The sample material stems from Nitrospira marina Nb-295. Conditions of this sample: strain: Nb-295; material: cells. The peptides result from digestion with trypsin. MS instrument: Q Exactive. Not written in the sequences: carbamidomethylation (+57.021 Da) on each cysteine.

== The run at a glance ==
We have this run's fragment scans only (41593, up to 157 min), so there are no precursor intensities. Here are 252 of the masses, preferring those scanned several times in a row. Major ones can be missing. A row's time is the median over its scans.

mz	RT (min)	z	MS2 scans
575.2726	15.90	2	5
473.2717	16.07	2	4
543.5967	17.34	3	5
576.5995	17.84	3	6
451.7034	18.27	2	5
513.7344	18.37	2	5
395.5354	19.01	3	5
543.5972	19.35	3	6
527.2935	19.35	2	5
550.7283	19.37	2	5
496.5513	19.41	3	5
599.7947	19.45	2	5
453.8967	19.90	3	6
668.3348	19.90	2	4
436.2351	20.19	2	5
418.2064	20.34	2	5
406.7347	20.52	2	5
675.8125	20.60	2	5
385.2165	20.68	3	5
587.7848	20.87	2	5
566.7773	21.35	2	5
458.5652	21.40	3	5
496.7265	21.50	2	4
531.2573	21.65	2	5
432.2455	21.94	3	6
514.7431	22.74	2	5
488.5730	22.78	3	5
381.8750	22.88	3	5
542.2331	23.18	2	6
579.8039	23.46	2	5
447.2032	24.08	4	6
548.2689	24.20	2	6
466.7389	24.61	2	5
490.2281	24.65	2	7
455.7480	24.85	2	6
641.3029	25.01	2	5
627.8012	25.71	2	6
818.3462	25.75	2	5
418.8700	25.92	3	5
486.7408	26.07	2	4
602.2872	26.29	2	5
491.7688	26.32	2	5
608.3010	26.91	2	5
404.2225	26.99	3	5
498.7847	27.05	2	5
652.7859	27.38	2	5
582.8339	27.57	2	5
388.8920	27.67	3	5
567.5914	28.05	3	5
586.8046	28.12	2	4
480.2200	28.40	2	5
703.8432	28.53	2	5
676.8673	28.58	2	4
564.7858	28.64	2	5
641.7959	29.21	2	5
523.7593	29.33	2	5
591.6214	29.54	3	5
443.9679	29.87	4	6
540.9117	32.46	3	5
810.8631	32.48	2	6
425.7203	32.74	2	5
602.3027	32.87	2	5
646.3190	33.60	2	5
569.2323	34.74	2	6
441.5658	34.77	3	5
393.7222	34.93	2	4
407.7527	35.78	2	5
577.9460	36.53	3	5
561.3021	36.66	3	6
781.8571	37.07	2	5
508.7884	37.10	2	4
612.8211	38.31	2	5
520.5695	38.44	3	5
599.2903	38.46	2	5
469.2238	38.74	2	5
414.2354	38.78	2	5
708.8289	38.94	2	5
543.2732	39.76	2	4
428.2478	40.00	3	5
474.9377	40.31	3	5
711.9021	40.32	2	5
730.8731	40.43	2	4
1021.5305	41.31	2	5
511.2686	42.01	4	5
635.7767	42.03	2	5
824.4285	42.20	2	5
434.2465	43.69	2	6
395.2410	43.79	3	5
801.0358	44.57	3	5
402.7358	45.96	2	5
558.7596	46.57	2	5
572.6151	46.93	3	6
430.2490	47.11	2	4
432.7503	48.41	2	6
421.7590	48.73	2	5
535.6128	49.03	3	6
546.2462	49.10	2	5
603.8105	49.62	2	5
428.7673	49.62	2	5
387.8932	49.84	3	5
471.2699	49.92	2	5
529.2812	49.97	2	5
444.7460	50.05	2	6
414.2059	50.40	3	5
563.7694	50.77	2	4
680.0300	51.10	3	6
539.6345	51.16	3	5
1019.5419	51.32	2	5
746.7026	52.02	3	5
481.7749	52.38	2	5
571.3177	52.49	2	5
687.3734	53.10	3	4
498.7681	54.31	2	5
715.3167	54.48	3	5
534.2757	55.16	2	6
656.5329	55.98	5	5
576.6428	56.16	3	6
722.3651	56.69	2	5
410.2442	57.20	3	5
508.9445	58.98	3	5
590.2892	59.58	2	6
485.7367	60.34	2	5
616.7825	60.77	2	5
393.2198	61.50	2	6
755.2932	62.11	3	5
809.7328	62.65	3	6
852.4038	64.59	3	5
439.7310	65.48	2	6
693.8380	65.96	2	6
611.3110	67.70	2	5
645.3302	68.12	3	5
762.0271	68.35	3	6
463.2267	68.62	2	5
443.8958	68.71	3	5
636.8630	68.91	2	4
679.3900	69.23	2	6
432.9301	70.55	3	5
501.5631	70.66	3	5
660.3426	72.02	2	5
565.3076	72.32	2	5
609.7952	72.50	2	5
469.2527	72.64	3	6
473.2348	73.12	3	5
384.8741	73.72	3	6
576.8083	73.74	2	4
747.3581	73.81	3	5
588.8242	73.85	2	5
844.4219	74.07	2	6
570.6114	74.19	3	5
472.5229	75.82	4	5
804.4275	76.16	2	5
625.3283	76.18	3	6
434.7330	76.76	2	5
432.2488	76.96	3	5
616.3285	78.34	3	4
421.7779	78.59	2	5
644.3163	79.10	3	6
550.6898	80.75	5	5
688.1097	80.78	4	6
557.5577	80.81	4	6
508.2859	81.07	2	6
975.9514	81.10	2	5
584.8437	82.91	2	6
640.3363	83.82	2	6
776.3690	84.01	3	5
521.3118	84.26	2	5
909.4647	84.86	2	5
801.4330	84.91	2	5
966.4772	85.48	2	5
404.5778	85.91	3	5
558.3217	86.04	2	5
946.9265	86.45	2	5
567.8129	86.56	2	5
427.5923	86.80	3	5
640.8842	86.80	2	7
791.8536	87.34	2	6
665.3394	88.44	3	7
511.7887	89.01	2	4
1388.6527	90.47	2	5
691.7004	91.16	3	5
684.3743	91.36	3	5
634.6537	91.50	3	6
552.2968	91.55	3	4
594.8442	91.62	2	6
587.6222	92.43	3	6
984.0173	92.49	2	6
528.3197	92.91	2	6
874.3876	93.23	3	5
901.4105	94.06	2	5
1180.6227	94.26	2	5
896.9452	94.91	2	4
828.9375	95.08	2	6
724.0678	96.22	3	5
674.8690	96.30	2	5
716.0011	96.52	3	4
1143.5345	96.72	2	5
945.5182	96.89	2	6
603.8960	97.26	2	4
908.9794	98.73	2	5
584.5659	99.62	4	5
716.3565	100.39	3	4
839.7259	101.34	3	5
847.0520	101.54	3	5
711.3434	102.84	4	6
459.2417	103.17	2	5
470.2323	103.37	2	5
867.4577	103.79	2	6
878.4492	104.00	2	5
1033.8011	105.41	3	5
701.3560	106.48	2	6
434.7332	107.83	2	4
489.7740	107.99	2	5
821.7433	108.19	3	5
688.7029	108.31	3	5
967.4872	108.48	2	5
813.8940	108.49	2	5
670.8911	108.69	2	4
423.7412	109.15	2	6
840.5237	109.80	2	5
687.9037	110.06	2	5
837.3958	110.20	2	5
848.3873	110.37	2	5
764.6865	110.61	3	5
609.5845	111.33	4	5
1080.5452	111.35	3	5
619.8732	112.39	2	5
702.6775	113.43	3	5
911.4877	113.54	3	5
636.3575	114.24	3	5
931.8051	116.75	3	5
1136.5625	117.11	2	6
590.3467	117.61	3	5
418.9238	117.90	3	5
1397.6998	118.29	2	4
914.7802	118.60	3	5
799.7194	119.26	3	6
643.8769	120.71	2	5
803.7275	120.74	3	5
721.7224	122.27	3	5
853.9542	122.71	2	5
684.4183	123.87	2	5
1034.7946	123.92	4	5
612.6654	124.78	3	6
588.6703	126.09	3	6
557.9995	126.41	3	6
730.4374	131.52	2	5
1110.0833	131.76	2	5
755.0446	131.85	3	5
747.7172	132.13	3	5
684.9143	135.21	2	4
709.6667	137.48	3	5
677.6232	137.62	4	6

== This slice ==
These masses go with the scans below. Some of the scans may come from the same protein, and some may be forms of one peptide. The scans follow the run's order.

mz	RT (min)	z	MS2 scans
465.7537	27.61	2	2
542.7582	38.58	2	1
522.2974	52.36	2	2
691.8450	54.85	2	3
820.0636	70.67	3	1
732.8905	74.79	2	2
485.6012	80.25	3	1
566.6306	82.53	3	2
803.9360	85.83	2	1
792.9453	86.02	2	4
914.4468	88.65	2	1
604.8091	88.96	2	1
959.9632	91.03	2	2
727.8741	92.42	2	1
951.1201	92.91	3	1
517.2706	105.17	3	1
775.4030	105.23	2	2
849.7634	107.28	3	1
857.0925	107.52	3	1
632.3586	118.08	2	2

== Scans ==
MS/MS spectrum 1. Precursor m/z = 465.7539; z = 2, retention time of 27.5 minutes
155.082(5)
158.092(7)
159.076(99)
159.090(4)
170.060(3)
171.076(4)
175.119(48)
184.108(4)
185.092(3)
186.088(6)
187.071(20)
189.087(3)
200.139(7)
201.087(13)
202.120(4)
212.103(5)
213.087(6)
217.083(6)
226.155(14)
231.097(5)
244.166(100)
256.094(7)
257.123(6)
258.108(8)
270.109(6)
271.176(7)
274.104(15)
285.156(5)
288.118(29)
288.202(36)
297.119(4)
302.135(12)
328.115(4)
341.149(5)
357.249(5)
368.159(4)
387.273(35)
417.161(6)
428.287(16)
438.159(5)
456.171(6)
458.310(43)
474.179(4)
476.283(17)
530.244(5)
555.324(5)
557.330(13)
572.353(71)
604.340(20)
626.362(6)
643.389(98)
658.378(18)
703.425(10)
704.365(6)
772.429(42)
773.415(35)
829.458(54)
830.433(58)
Labelled peaks:
  159.076 b2
  643.389 y6
  175.119 y1
  458.310 y4
  772.429 y7
  288.202 y2
  387.273 y3
  288.118 b3
  158.092 y1-17
  271.176 y2-17
  270.109 b3-18
  257.123 internal NAA
  186.088 internal NA
  217.083 internal SE
  626.362 y6-17
  456.171 b5-17
  189.087 internal SE-28
Peptide: ASENAAVLR
Confidence: uncertain
Next best: ASEANAVLR [outside chance]
Source protein: Co-chaperone protein HscB (Hsc20) (hscB, D8P864, Nitrospira defluvii), if the peptide is right

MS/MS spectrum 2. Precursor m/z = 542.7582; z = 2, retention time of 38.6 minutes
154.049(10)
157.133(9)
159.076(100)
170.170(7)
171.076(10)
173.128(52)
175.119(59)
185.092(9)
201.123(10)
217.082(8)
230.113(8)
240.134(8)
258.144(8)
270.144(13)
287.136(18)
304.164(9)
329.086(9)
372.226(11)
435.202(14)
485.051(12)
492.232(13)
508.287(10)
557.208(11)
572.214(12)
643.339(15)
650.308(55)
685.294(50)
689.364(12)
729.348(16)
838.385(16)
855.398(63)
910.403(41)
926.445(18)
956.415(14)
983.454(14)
Labelled peaks:
  159.076 b2
  855.398 y7
  650.308 b7
  685.294 y5
  926.445 y8
  287.136 b4
  435.202 y3
  983.454 y9
  492.232 y9(2+)
  572.214 y4
  258.144 y2-17
  230.113 b3
Peptide: TGAGILDCQK, carrying a sodium ion in place of a proton (+21.982 Da) at an undetermined site
Confidence: probable
Next best: -
Source protein: Elongation factor Ts (tsf, A0A0K2GC36, Nitrospira moscoviensis)

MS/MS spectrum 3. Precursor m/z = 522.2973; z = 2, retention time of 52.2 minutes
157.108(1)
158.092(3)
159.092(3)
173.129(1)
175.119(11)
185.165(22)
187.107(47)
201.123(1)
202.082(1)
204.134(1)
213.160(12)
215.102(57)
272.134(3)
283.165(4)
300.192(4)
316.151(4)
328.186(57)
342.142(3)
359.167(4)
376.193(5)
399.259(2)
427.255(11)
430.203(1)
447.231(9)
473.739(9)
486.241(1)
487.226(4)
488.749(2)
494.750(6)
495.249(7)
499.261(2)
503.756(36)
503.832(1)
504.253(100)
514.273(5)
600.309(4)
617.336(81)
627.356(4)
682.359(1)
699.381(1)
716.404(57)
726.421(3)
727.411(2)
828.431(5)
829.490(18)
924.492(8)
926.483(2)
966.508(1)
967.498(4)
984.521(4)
Labelled peaks:
  504.253 y5
  617.336 y6
  215.102 b2
  328.186 b3
  716.404 y7
  187.107 a2
  185.165 internal VI-28
  829.490 y8
  213.160 internal VI
  427.255 b4
  175.119 y1
  447.231 y4
  376.193 y3
  487.226 y5-17
  359.167 y3-17
  600.309 y6-17
  300.192 a3
  158.092 y1-17
  272.134 y2-17
  399.259 a4
  486.241 y5-18
  202.082 internal SN
  430.203 y4-17
  699.381 y7-17
  157.108 y1-18
Peptide: N(deam)VIVIGASNR
Confidence: secure
Next best: -
Source protein: Proteasome-associated ATPase (arc, A0A0K2GG68, Nitrospira moscoviensis)

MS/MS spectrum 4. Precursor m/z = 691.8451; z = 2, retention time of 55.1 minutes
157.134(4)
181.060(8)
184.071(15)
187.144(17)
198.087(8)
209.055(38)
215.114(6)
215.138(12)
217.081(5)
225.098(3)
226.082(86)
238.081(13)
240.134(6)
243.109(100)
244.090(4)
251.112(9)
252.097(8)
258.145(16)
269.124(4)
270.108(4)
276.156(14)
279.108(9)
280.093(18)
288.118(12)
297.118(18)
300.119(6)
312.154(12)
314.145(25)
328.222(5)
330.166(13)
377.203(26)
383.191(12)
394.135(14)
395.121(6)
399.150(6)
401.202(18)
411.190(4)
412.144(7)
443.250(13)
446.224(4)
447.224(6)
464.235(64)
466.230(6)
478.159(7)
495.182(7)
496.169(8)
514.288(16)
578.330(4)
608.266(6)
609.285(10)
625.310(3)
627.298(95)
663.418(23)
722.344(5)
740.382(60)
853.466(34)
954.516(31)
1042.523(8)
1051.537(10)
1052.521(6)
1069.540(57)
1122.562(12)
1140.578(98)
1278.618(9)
Labelled peaks: none made
Peptide: no peptide assigned

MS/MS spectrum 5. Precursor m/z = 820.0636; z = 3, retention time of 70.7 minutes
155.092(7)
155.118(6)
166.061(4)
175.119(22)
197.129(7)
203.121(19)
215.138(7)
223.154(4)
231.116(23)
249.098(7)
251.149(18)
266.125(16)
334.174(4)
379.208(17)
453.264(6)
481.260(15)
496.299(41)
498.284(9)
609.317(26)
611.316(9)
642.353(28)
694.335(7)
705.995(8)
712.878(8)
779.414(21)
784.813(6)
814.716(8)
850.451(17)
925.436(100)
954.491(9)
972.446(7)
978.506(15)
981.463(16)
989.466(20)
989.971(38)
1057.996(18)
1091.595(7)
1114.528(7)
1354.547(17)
Labelled peaks:
  925.436 y17(2+)
  496.299 y4
  989.971 y18(2+) isotope
  609.317 b5
  231.116 b2
  175.119 y1
  989.466 y18(2+)
  203.121 a2
  251.149 internal IH
  1057.996 y19(2+)
  379.208 internal IHQ
  266.125 internal HQ
  481.260 b4
  1114.528 y20(2+)
  453.264 a4
  223.154 internal IH-28
Peptide: VMIHQPMGGFQGQATEIDIHAR with a sodium ion in place of a proton (+21.982 Da) (unlocalised)
Confidence: uncertain
Next best: -
Source protein: ATP-dependent Clp protease proteolytic subunit (clpP, D8P9Y3, Nitrospira defluvii), if the peptide is right

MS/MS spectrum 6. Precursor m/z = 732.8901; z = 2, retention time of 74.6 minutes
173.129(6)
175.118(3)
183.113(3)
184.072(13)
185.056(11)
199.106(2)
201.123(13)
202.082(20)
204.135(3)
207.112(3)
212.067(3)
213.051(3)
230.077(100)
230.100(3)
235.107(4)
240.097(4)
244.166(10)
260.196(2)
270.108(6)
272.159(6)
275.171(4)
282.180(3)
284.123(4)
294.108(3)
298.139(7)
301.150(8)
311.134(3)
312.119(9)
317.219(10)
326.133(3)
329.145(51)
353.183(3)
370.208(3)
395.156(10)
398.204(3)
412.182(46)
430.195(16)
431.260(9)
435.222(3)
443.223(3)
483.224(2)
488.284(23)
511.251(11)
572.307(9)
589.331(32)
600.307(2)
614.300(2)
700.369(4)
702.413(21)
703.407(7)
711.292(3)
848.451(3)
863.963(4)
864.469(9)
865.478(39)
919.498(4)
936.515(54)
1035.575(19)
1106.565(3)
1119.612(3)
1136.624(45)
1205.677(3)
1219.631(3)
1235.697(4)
Labelled peaks:
  230.077 b2
  936.515 y9
  329.145 b3
  412.182 b4-18
  1136.624 y11
  865.478 y8
  589.331 y6
  488.284 y5
  702.413 y7
  202.082 a2
  1035.575 y10
  430.195 b4
  201.123 internal VT
  511.251 b5-18
  317.219 y3
  431.260 y4
  572.307 y6-17
  312.119 b3-17
  301.150 a3
  272.159 internal TVA
  173.129 internal VT-28
  1235.697 y12
  235.107 internal AY
  183.113 internal VT-18
  435.222 internal TVAY
  848.451 y8-17
  311.134 b3-18
  1119.612 y11-17
  213.051 b2-17
  212.067 b2-18
  207.112 internal AY-28
  260.196 y2
Peptide: NDVTVAYITGNGLK
Confidence: secure
Next best: -
Source protein: Threonine synthase (thrC, A0ABN7L5L0, Nitrospira defluvii)

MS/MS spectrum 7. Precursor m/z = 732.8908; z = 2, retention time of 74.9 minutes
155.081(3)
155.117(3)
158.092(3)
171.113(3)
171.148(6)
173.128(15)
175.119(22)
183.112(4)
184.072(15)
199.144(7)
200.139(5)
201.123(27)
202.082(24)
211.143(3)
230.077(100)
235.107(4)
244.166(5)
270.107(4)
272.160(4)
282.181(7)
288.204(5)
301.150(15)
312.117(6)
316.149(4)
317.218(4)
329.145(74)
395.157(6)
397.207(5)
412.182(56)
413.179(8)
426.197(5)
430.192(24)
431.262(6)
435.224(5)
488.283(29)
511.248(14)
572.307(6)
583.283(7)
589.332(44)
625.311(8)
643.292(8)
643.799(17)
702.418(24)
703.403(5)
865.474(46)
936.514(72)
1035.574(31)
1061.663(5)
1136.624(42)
The same precursor as scan 6 and at about the same time. Recurring here: that scan's y4, y5, y6, y7, y8, y9, y10 and y11.
Labelled peaks:
  230.077 b2
  329.145 b3
  936.514 y9
  412.182 b4-18
  865.474 y8
  589.332 y6
  1136.624 y11
  1035.574 y10
  488.283 y5
  201.123 internal VT
  702.418 y7
  430.192 b4
  202.082 a2
  173.128 internal VT-28
  301.150 a3
  511.248 b5-18
  572.307 y6-17
  312.117 b3-17
  431.262 y4
  435.224 internal TVAY
  235.107 internal AY
  316.149 internal DVT
  317.218 y3
  272.160 internal TVA
  183.112 internal VT-18
  171.113 internal VA
Peptide: NDVTVAYITGNGLK
Confidence: secure
Next best: -
Source protein: Threonine synthase (thrC, A0ABN7L5L0, Nitrospira defluvii)

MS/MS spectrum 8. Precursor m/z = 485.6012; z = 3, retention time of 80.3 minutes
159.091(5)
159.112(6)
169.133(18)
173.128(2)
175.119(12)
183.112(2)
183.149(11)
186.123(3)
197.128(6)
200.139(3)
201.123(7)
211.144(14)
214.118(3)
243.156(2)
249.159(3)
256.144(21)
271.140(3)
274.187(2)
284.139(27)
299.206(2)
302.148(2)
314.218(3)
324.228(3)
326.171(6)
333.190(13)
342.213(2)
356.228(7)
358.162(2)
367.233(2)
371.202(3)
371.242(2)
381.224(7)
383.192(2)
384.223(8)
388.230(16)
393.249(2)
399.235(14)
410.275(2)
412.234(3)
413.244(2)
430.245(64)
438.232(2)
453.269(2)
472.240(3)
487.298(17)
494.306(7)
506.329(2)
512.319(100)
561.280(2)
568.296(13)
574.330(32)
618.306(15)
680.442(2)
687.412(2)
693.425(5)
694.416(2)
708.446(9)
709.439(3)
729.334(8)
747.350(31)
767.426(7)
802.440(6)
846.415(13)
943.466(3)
Labelled peaks:
  512.319 b6
  430.245 y3
  747.350 y6
  284.139 internal PW
  256.144 internal PW-28
  169.133 internal PV-28
  618.306 y5
  211.144 internal LP
  399.235 b5
  846.415 y7
  333.190 y2
  183.149 internal LP-28
  708.446 b8
  729.334 y6-18
  381.224 b5-18
  494.306 b6-18
  326.171 internal PVE
  197.128 internal PV
  159.091 immonium W
  943.466 y8
  186.123 b2
  271.140 internal GGVG
  314.218 a4
  214.118 internal GGV
  412.234 y3-18
  472.240 y8(2+)
  680.442 a8
  371.242 a5
  383.192 internal PVEG
  367.233 internal VGLP
  342.213 b4
  561.280 y4
Peptide: KGGVGLPVEGMPWK
Confidence: secure
Next best: -
Source protein: Cytochrome c domain-containing protein (NIDE0903, D8PBQ8, Nitrospira defluvii)

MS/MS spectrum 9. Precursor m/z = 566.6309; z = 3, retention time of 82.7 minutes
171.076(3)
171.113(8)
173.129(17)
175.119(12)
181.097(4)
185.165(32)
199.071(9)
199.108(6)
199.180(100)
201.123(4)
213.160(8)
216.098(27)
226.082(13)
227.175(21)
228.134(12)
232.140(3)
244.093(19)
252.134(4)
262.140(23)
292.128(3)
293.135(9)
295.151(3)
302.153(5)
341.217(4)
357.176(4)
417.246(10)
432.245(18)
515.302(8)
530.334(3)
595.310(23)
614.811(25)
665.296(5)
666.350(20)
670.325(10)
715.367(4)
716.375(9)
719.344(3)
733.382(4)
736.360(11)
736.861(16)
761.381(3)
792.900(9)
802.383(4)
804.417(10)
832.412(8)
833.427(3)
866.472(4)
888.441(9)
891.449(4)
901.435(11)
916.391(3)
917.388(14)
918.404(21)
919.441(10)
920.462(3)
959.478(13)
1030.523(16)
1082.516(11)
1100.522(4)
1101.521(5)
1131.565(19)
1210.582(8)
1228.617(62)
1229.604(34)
Labelled peaks: none made
Peptide: no reliable match

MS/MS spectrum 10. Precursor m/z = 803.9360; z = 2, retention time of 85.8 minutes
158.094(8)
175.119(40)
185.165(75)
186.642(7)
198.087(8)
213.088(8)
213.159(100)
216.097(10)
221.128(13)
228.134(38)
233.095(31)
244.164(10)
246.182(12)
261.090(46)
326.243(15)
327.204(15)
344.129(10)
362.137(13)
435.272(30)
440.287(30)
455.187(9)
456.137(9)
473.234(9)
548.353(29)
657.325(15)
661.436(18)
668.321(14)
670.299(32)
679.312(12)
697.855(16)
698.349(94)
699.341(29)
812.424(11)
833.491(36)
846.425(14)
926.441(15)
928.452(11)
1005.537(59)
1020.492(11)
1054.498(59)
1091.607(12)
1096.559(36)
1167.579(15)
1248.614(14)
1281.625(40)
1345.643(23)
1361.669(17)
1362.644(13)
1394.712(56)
Labelled peaks:
  213.159 b2
  185.165 a2
  1394.712 y13
  1281.625 y12
  440.287 b4
  1361.669 b13
  697.855 y13(2+)
  326.243 b3
  327.204 internal VLN
  1167.579 y11
  246.182 y2
Peptide: IVLNVGMGEAIQNVK with a sodium ion in place of a proton (+21.982 Da); the site is not settled
Confidence: uncertain
Next best: -
Source protein: Large ribosomal subunit protein uL5 (rplE, A0ABM8R853, Nitrospira defluvii), if the peptide is right

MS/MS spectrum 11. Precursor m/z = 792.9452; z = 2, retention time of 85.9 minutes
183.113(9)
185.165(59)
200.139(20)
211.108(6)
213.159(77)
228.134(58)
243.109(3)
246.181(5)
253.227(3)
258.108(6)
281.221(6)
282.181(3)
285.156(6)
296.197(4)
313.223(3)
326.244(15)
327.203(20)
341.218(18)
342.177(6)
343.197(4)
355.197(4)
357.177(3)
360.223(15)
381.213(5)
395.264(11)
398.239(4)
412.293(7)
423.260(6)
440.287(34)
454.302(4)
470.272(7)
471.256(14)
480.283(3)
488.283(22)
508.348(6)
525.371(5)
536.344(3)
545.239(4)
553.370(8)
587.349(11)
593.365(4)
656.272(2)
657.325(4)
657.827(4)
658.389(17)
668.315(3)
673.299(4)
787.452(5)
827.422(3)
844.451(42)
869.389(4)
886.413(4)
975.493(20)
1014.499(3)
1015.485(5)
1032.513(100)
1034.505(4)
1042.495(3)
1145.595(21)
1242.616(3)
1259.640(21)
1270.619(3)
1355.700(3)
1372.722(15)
Labelled peaks:
  213.159 b2
  185.165 a2
  440.287 b4
  488.283 y4
  1145.595 y11
  1259.640 y12
  327.203 internal VLN
  360.223 y3
  1372.722 y13
  326.244 b3
  471.256 y4-17
  470.272 y4-18
  412.293 a4
  342.177 internal QNV
  423.260 b4-17
  258.108 internal GEA
  246.181 y2
  343.197 y3-17
  1355.700 y13-17
  1242.616 y12-17
Peptide: IVLNVGMGEAIQNVK
Confidence: probable
Next best: -
Source protein: Large ribosomal subunit protein uL5 (rplE, A0ABM8R853, Nitrospira defluvii)

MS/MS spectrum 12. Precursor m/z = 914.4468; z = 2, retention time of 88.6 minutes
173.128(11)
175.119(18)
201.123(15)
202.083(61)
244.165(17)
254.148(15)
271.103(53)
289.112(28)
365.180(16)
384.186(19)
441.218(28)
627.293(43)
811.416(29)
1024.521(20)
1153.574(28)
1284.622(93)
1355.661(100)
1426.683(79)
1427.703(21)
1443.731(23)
Labelled peaks:
  1355.661 y11
  1284.622 y10
  1426.683 y12
  202.083 b2
  271.103 b3-18
  627.293 y4
  811.416 y6
  441.218 y3
  289.112 b3
  1153.574 y9
  1024.521 y8
  384.186 b4-18
  175.119 y1
  201.123 internal SL
  173.128 internal SL-28
Peptide: SNSLAAMENVALWHER
Confidence: secure
Next best: -
Source protein: Adenylosuccinate lyase (purB, A0A0K2G9V1, Nitrospira moscoviensis)

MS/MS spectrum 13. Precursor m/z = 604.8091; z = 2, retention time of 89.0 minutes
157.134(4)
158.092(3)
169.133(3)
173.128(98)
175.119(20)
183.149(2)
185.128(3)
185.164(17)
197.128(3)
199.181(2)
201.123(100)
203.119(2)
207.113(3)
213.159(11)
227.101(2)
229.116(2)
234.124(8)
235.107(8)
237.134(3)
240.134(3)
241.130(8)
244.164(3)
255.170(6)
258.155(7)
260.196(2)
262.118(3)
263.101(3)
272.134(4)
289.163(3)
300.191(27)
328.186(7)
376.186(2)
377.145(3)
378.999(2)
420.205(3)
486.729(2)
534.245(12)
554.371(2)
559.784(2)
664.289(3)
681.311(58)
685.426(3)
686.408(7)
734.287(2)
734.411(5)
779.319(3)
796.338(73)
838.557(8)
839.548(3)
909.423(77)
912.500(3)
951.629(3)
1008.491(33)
Labelled peaks:
  201.123 b2
  173.128 a2
  909.423 y7
  796.338 y6
  681.311 y5
  1008.491 y8
  300.191 b3
  175.119 y1
  185.164 internal LV-28
  534.245 y4
  213.159 internal LV
  235.107 internal DF-28
  234.124 internal FN-28
  328.186 internal VLD
  272.134 y2-17
  377.145 internal DFN
  263.101 internal DF
  158.092 y1-17
  262.118 internal FN
  420.205 y3
  664.289 y5-17
  289.163 y2
  779.319 y6-17
  376.186 internal LDF
  229.116 internal LD
Peptide: SLVLDFNMNR
Confidence: secure
Next best: -
Source protein: Putative NADH-quinone oxidoreductase, subunit G (NITMOv2_0163, A0A0K2G6N0, Nitrospira moscoviensis)

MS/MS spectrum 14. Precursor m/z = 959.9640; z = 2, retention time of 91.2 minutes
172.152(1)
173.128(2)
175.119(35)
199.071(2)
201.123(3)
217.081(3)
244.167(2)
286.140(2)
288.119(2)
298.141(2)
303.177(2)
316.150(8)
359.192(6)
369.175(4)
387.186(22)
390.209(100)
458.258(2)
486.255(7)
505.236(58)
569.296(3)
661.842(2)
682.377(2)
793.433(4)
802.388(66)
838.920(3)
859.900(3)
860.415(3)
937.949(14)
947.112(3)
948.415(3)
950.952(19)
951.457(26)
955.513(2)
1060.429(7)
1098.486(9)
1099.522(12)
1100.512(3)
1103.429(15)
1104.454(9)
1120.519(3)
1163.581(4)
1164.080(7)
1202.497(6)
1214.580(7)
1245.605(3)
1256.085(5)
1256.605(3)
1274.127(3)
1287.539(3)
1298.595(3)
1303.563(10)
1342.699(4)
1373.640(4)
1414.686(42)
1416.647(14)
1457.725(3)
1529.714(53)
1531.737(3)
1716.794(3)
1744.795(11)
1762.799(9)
Labelled peaks: none made
Peptide: not identified

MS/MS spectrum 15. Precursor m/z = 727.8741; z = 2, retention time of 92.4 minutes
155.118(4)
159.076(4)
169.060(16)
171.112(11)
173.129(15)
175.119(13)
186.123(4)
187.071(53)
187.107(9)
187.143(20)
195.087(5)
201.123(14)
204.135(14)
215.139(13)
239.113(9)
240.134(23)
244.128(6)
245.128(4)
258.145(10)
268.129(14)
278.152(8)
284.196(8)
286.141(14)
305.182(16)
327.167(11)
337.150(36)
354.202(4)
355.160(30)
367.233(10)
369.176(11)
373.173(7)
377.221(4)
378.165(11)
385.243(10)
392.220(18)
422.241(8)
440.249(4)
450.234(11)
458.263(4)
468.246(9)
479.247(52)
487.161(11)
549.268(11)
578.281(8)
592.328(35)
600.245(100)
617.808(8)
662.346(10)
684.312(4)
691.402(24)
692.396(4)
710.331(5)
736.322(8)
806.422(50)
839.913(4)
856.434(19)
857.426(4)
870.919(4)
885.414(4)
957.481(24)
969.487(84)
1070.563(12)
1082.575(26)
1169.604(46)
Labelled peaks: none made
Peptide: no peptide assigned

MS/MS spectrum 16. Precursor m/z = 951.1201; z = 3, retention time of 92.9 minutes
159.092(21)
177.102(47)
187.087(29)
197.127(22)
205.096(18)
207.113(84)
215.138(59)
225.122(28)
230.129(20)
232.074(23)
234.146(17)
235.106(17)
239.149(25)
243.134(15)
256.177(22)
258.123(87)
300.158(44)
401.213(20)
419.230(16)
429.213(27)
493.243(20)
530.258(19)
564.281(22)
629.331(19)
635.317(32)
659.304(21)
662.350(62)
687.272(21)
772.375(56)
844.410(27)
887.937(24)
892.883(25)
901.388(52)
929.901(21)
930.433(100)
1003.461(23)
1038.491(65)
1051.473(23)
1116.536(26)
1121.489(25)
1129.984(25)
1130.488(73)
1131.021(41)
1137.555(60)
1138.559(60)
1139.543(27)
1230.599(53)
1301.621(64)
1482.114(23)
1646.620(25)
Labelled peaks: none made
Peptide: unknown

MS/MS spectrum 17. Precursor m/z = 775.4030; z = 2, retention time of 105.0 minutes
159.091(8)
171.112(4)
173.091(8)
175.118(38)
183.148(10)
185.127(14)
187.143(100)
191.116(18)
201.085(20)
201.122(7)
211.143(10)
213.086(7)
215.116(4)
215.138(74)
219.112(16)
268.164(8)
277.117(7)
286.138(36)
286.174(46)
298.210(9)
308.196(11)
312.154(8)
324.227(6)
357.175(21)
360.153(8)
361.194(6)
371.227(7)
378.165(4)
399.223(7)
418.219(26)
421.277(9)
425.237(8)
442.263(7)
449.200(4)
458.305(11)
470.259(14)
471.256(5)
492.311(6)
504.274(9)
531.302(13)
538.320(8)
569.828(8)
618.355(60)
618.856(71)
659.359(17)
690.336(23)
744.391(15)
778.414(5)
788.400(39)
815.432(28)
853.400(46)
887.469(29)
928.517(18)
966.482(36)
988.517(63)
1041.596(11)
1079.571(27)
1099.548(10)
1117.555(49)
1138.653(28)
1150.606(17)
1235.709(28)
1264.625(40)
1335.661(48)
Labelled peaks:
  187.143 a2
  215.138 b2
  988.517 y8
  1117.555 y9
  1335.661 y11
  286.174 b3
  1264.625 y10
  788.400 y6
  175.118 y1
  887.469 y7
  418.219 y3
  357.175 internal VEQ
  191.116 internal AF-28
  659.359 y5
  219.112 internal AF
  744.391 b7-18
  470.259 internal VEQL
  185.127 internal LA
  531.302 y4
  1099.548 y9-18
  360.153 internal FET-18
  159.091 immonium W
  268.164 b3-18
  277.117 internal FE
  201.122 internal TV
  361.194 y2
  171.112 internal LG
  378.165 internal FET
  449.200 internal AFET
Peptide: TLAFETVEQLGWR
Confidence: secure
Next best: -
Source protein: Threonine synthase (thrC, A0ABN7L5L0, Nitrospira defluvii)

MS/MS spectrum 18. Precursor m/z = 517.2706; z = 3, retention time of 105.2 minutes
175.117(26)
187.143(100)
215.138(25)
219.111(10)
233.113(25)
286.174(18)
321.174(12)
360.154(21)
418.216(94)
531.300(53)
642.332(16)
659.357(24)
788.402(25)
The same neutral mass as scan 17, at another charge and at about the same time. The peaks in common include that scan's b2, b3, y1, y3, y4, y5 and y6.
Labelled peaks:
  187.143 a2
  418.216 y3
  531.300 y4
  175.117 y1
  215.138 b2
  788.402 y6
  659.357 y5
  286.174 b3
  642.332 y5-17
  219.111 internal AF
Peptide: TLAFETVEQLGWR
Confidence: secure
Next best: -
Source protein: Threonine synthase (thrC, A0ABN7L5L0, Nitrospira defluvii)

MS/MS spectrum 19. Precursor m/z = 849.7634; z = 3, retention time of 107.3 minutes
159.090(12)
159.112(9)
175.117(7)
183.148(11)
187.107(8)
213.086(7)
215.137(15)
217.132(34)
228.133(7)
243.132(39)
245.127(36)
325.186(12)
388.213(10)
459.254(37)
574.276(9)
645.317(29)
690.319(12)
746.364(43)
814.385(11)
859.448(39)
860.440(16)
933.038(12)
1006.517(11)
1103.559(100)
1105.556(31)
Labelled peaks:
  1103.559 y11
  746.364 y8
  859.448 y9
  243.132 b2
  459.254 y5
  245.127 internal PF
  217.132 internal PF-28
  645.317 y7
  215.137 a2
  325.186 internal NLP
  1006.517 y10
  388.213 y4
  574.276 y6
  228.133 internal IN
Peptide: IELSSSQETEINLPFITADASGPK
Confidence: probable
Next best: -
Source protein: Chaperone protein DnaK (dnaK, A0A0K2GDF1, Nitrospira moscoviensis)

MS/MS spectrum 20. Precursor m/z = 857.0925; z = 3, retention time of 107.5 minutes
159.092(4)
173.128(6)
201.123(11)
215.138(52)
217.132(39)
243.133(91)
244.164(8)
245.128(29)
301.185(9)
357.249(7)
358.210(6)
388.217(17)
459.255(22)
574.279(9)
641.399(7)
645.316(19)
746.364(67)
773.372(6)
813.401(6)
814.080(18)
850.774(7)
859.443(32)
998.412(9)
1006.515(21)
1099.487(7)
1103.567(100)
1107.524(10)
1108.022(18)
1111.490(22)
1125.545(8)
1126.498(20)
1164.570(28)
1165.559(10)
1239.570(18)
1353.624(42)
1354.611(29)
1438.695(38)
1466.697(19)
Relative to scan 19, the neutral mass is about 21.99 Da heavier. Recurring here: that scan's y4, y5, y6, y7, y8, y9, y10 and y11.
Labelled peaks:
  1103.567 y11
  243.133 b2
  746.364 y8
  215.138 a2
  217.132 internal PF-28
  1438.695 a13
  859.443 y9
  245.128 internal PF
  459.255 y5
  1006.515 y10
  1466.697 b13
  645.316 y7
  1239.570 b11
  1108.022 y21(2+) isotope
  388.217 y4
  201.123 internal LS
  1107.524 y21(2+)
  574.279 y6
  301.185 y3
  244.164 y2
  358.210 internal LPF
  173.128 internal LS-28
Peptide: IELSSSQETEINLPFITADASGPK with a sodium ion in place of a proton (+21.982 Da) (unlocalised)
Confidence: probable
Next best: -
Source protein: Chaperone protein DnaK (dnaK, A0A0K2GDF1, Nitrospira moscoviensis)

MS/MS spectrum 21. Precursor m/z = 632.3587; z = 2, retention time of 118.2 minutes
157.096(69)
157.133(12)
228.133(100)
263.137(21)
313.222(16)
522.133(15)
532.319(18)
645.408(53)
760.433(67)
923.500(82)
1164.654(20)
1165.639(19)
Labelled peaks:
  228.133 b3
  923.500 y7
  157.096 b2
  760.433 y6
  645.408 y5
  263.137 y2
  1164.654 y10
  532.319 y4
Peptide: VGALYDLLRPF
Confidence: secure
Next best: -
Source protein: Bifunctional chorismate mutase/prephenate dehydratase (pheA, A0A0K2G777, Nitrospira moscoviensis)

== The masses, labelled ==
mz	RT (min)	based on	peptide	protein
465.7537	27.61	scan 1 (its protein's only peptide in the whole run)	ASENAAVLR (uncertain)	hscB, if the peptide is right (rests on one peptide)
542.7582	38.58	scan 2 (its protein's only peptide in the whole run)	TGAGILDCQK with a sodium ion in place of a proton (+21.982 Da) (unlocalised)	tsf (rests on one peptide)
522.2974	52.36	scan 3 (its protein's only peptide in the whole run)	N(deam)VIVIGASNR	arc (rests on one peptide)
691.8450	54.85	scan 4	not assigned	-
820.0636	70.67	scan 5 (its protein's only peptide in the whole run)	VMIHQPMGGFQGQATEIDIHAR with a sodium ion in place of a proton (+21.982 Da); the site is not settled (only a guess)	clpP, if the peptide is right (rests on one peptide)
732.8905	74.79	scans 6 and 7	NDVTVAYITGNGLK	thrC
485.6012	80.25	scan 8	KGGVGLPVEGMPWK	Cytochrome c domain-containing protein (D8PBQ8)
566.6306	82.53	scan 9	not assigned	-
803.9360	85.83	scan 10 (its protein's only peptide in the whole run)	IVLNVGMGEAIQNVK, carrying a sodium ion in place of a proton (+21.982 Da) at an undetermined site (only a guess)	rplE, if the peptide is right (rests on one peptide)
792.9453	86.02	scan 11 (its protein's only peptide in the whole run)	IVLNVGMGEAIQNVK	rplE (rests on one peptide)
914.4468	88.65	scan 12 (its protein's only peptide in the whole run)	SNSLAAMENVALWHER	purB (rests on one peptide)
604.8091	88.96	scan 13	SLVLDFNMNR	Putative NADH-quinone oxidoreductase, subunit G (A0A0K2G6N0)
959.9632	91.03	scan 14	not assigned	-
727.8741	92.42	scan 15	not assigned	-
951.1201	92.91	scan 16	not assigned	-
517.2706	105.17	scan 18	TLAFETVEQLGWR	thrC
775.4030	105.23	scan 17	TLAFETVEQLGWR	thrC
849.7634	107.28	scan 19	IELSSSQETEINLPFITADASGPK	dnaK
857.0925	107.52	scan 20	IELSSSQETEINLPFITADASGPK + a sodium ion in place of a proton (+21.982 Da) (site open)	dnaK
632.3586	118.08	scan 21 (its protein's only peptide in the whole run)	VGALYDLLRPF	pheA (rests on one peptide)

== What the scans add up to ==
- Scans 6, 7, 17 and 18: 2 peptides of Threonine synthase (thrC, A0ABN7L5L0, Nitrospira defluvii). These scans cover residues 215-227 and 367-380 of its 416 residues.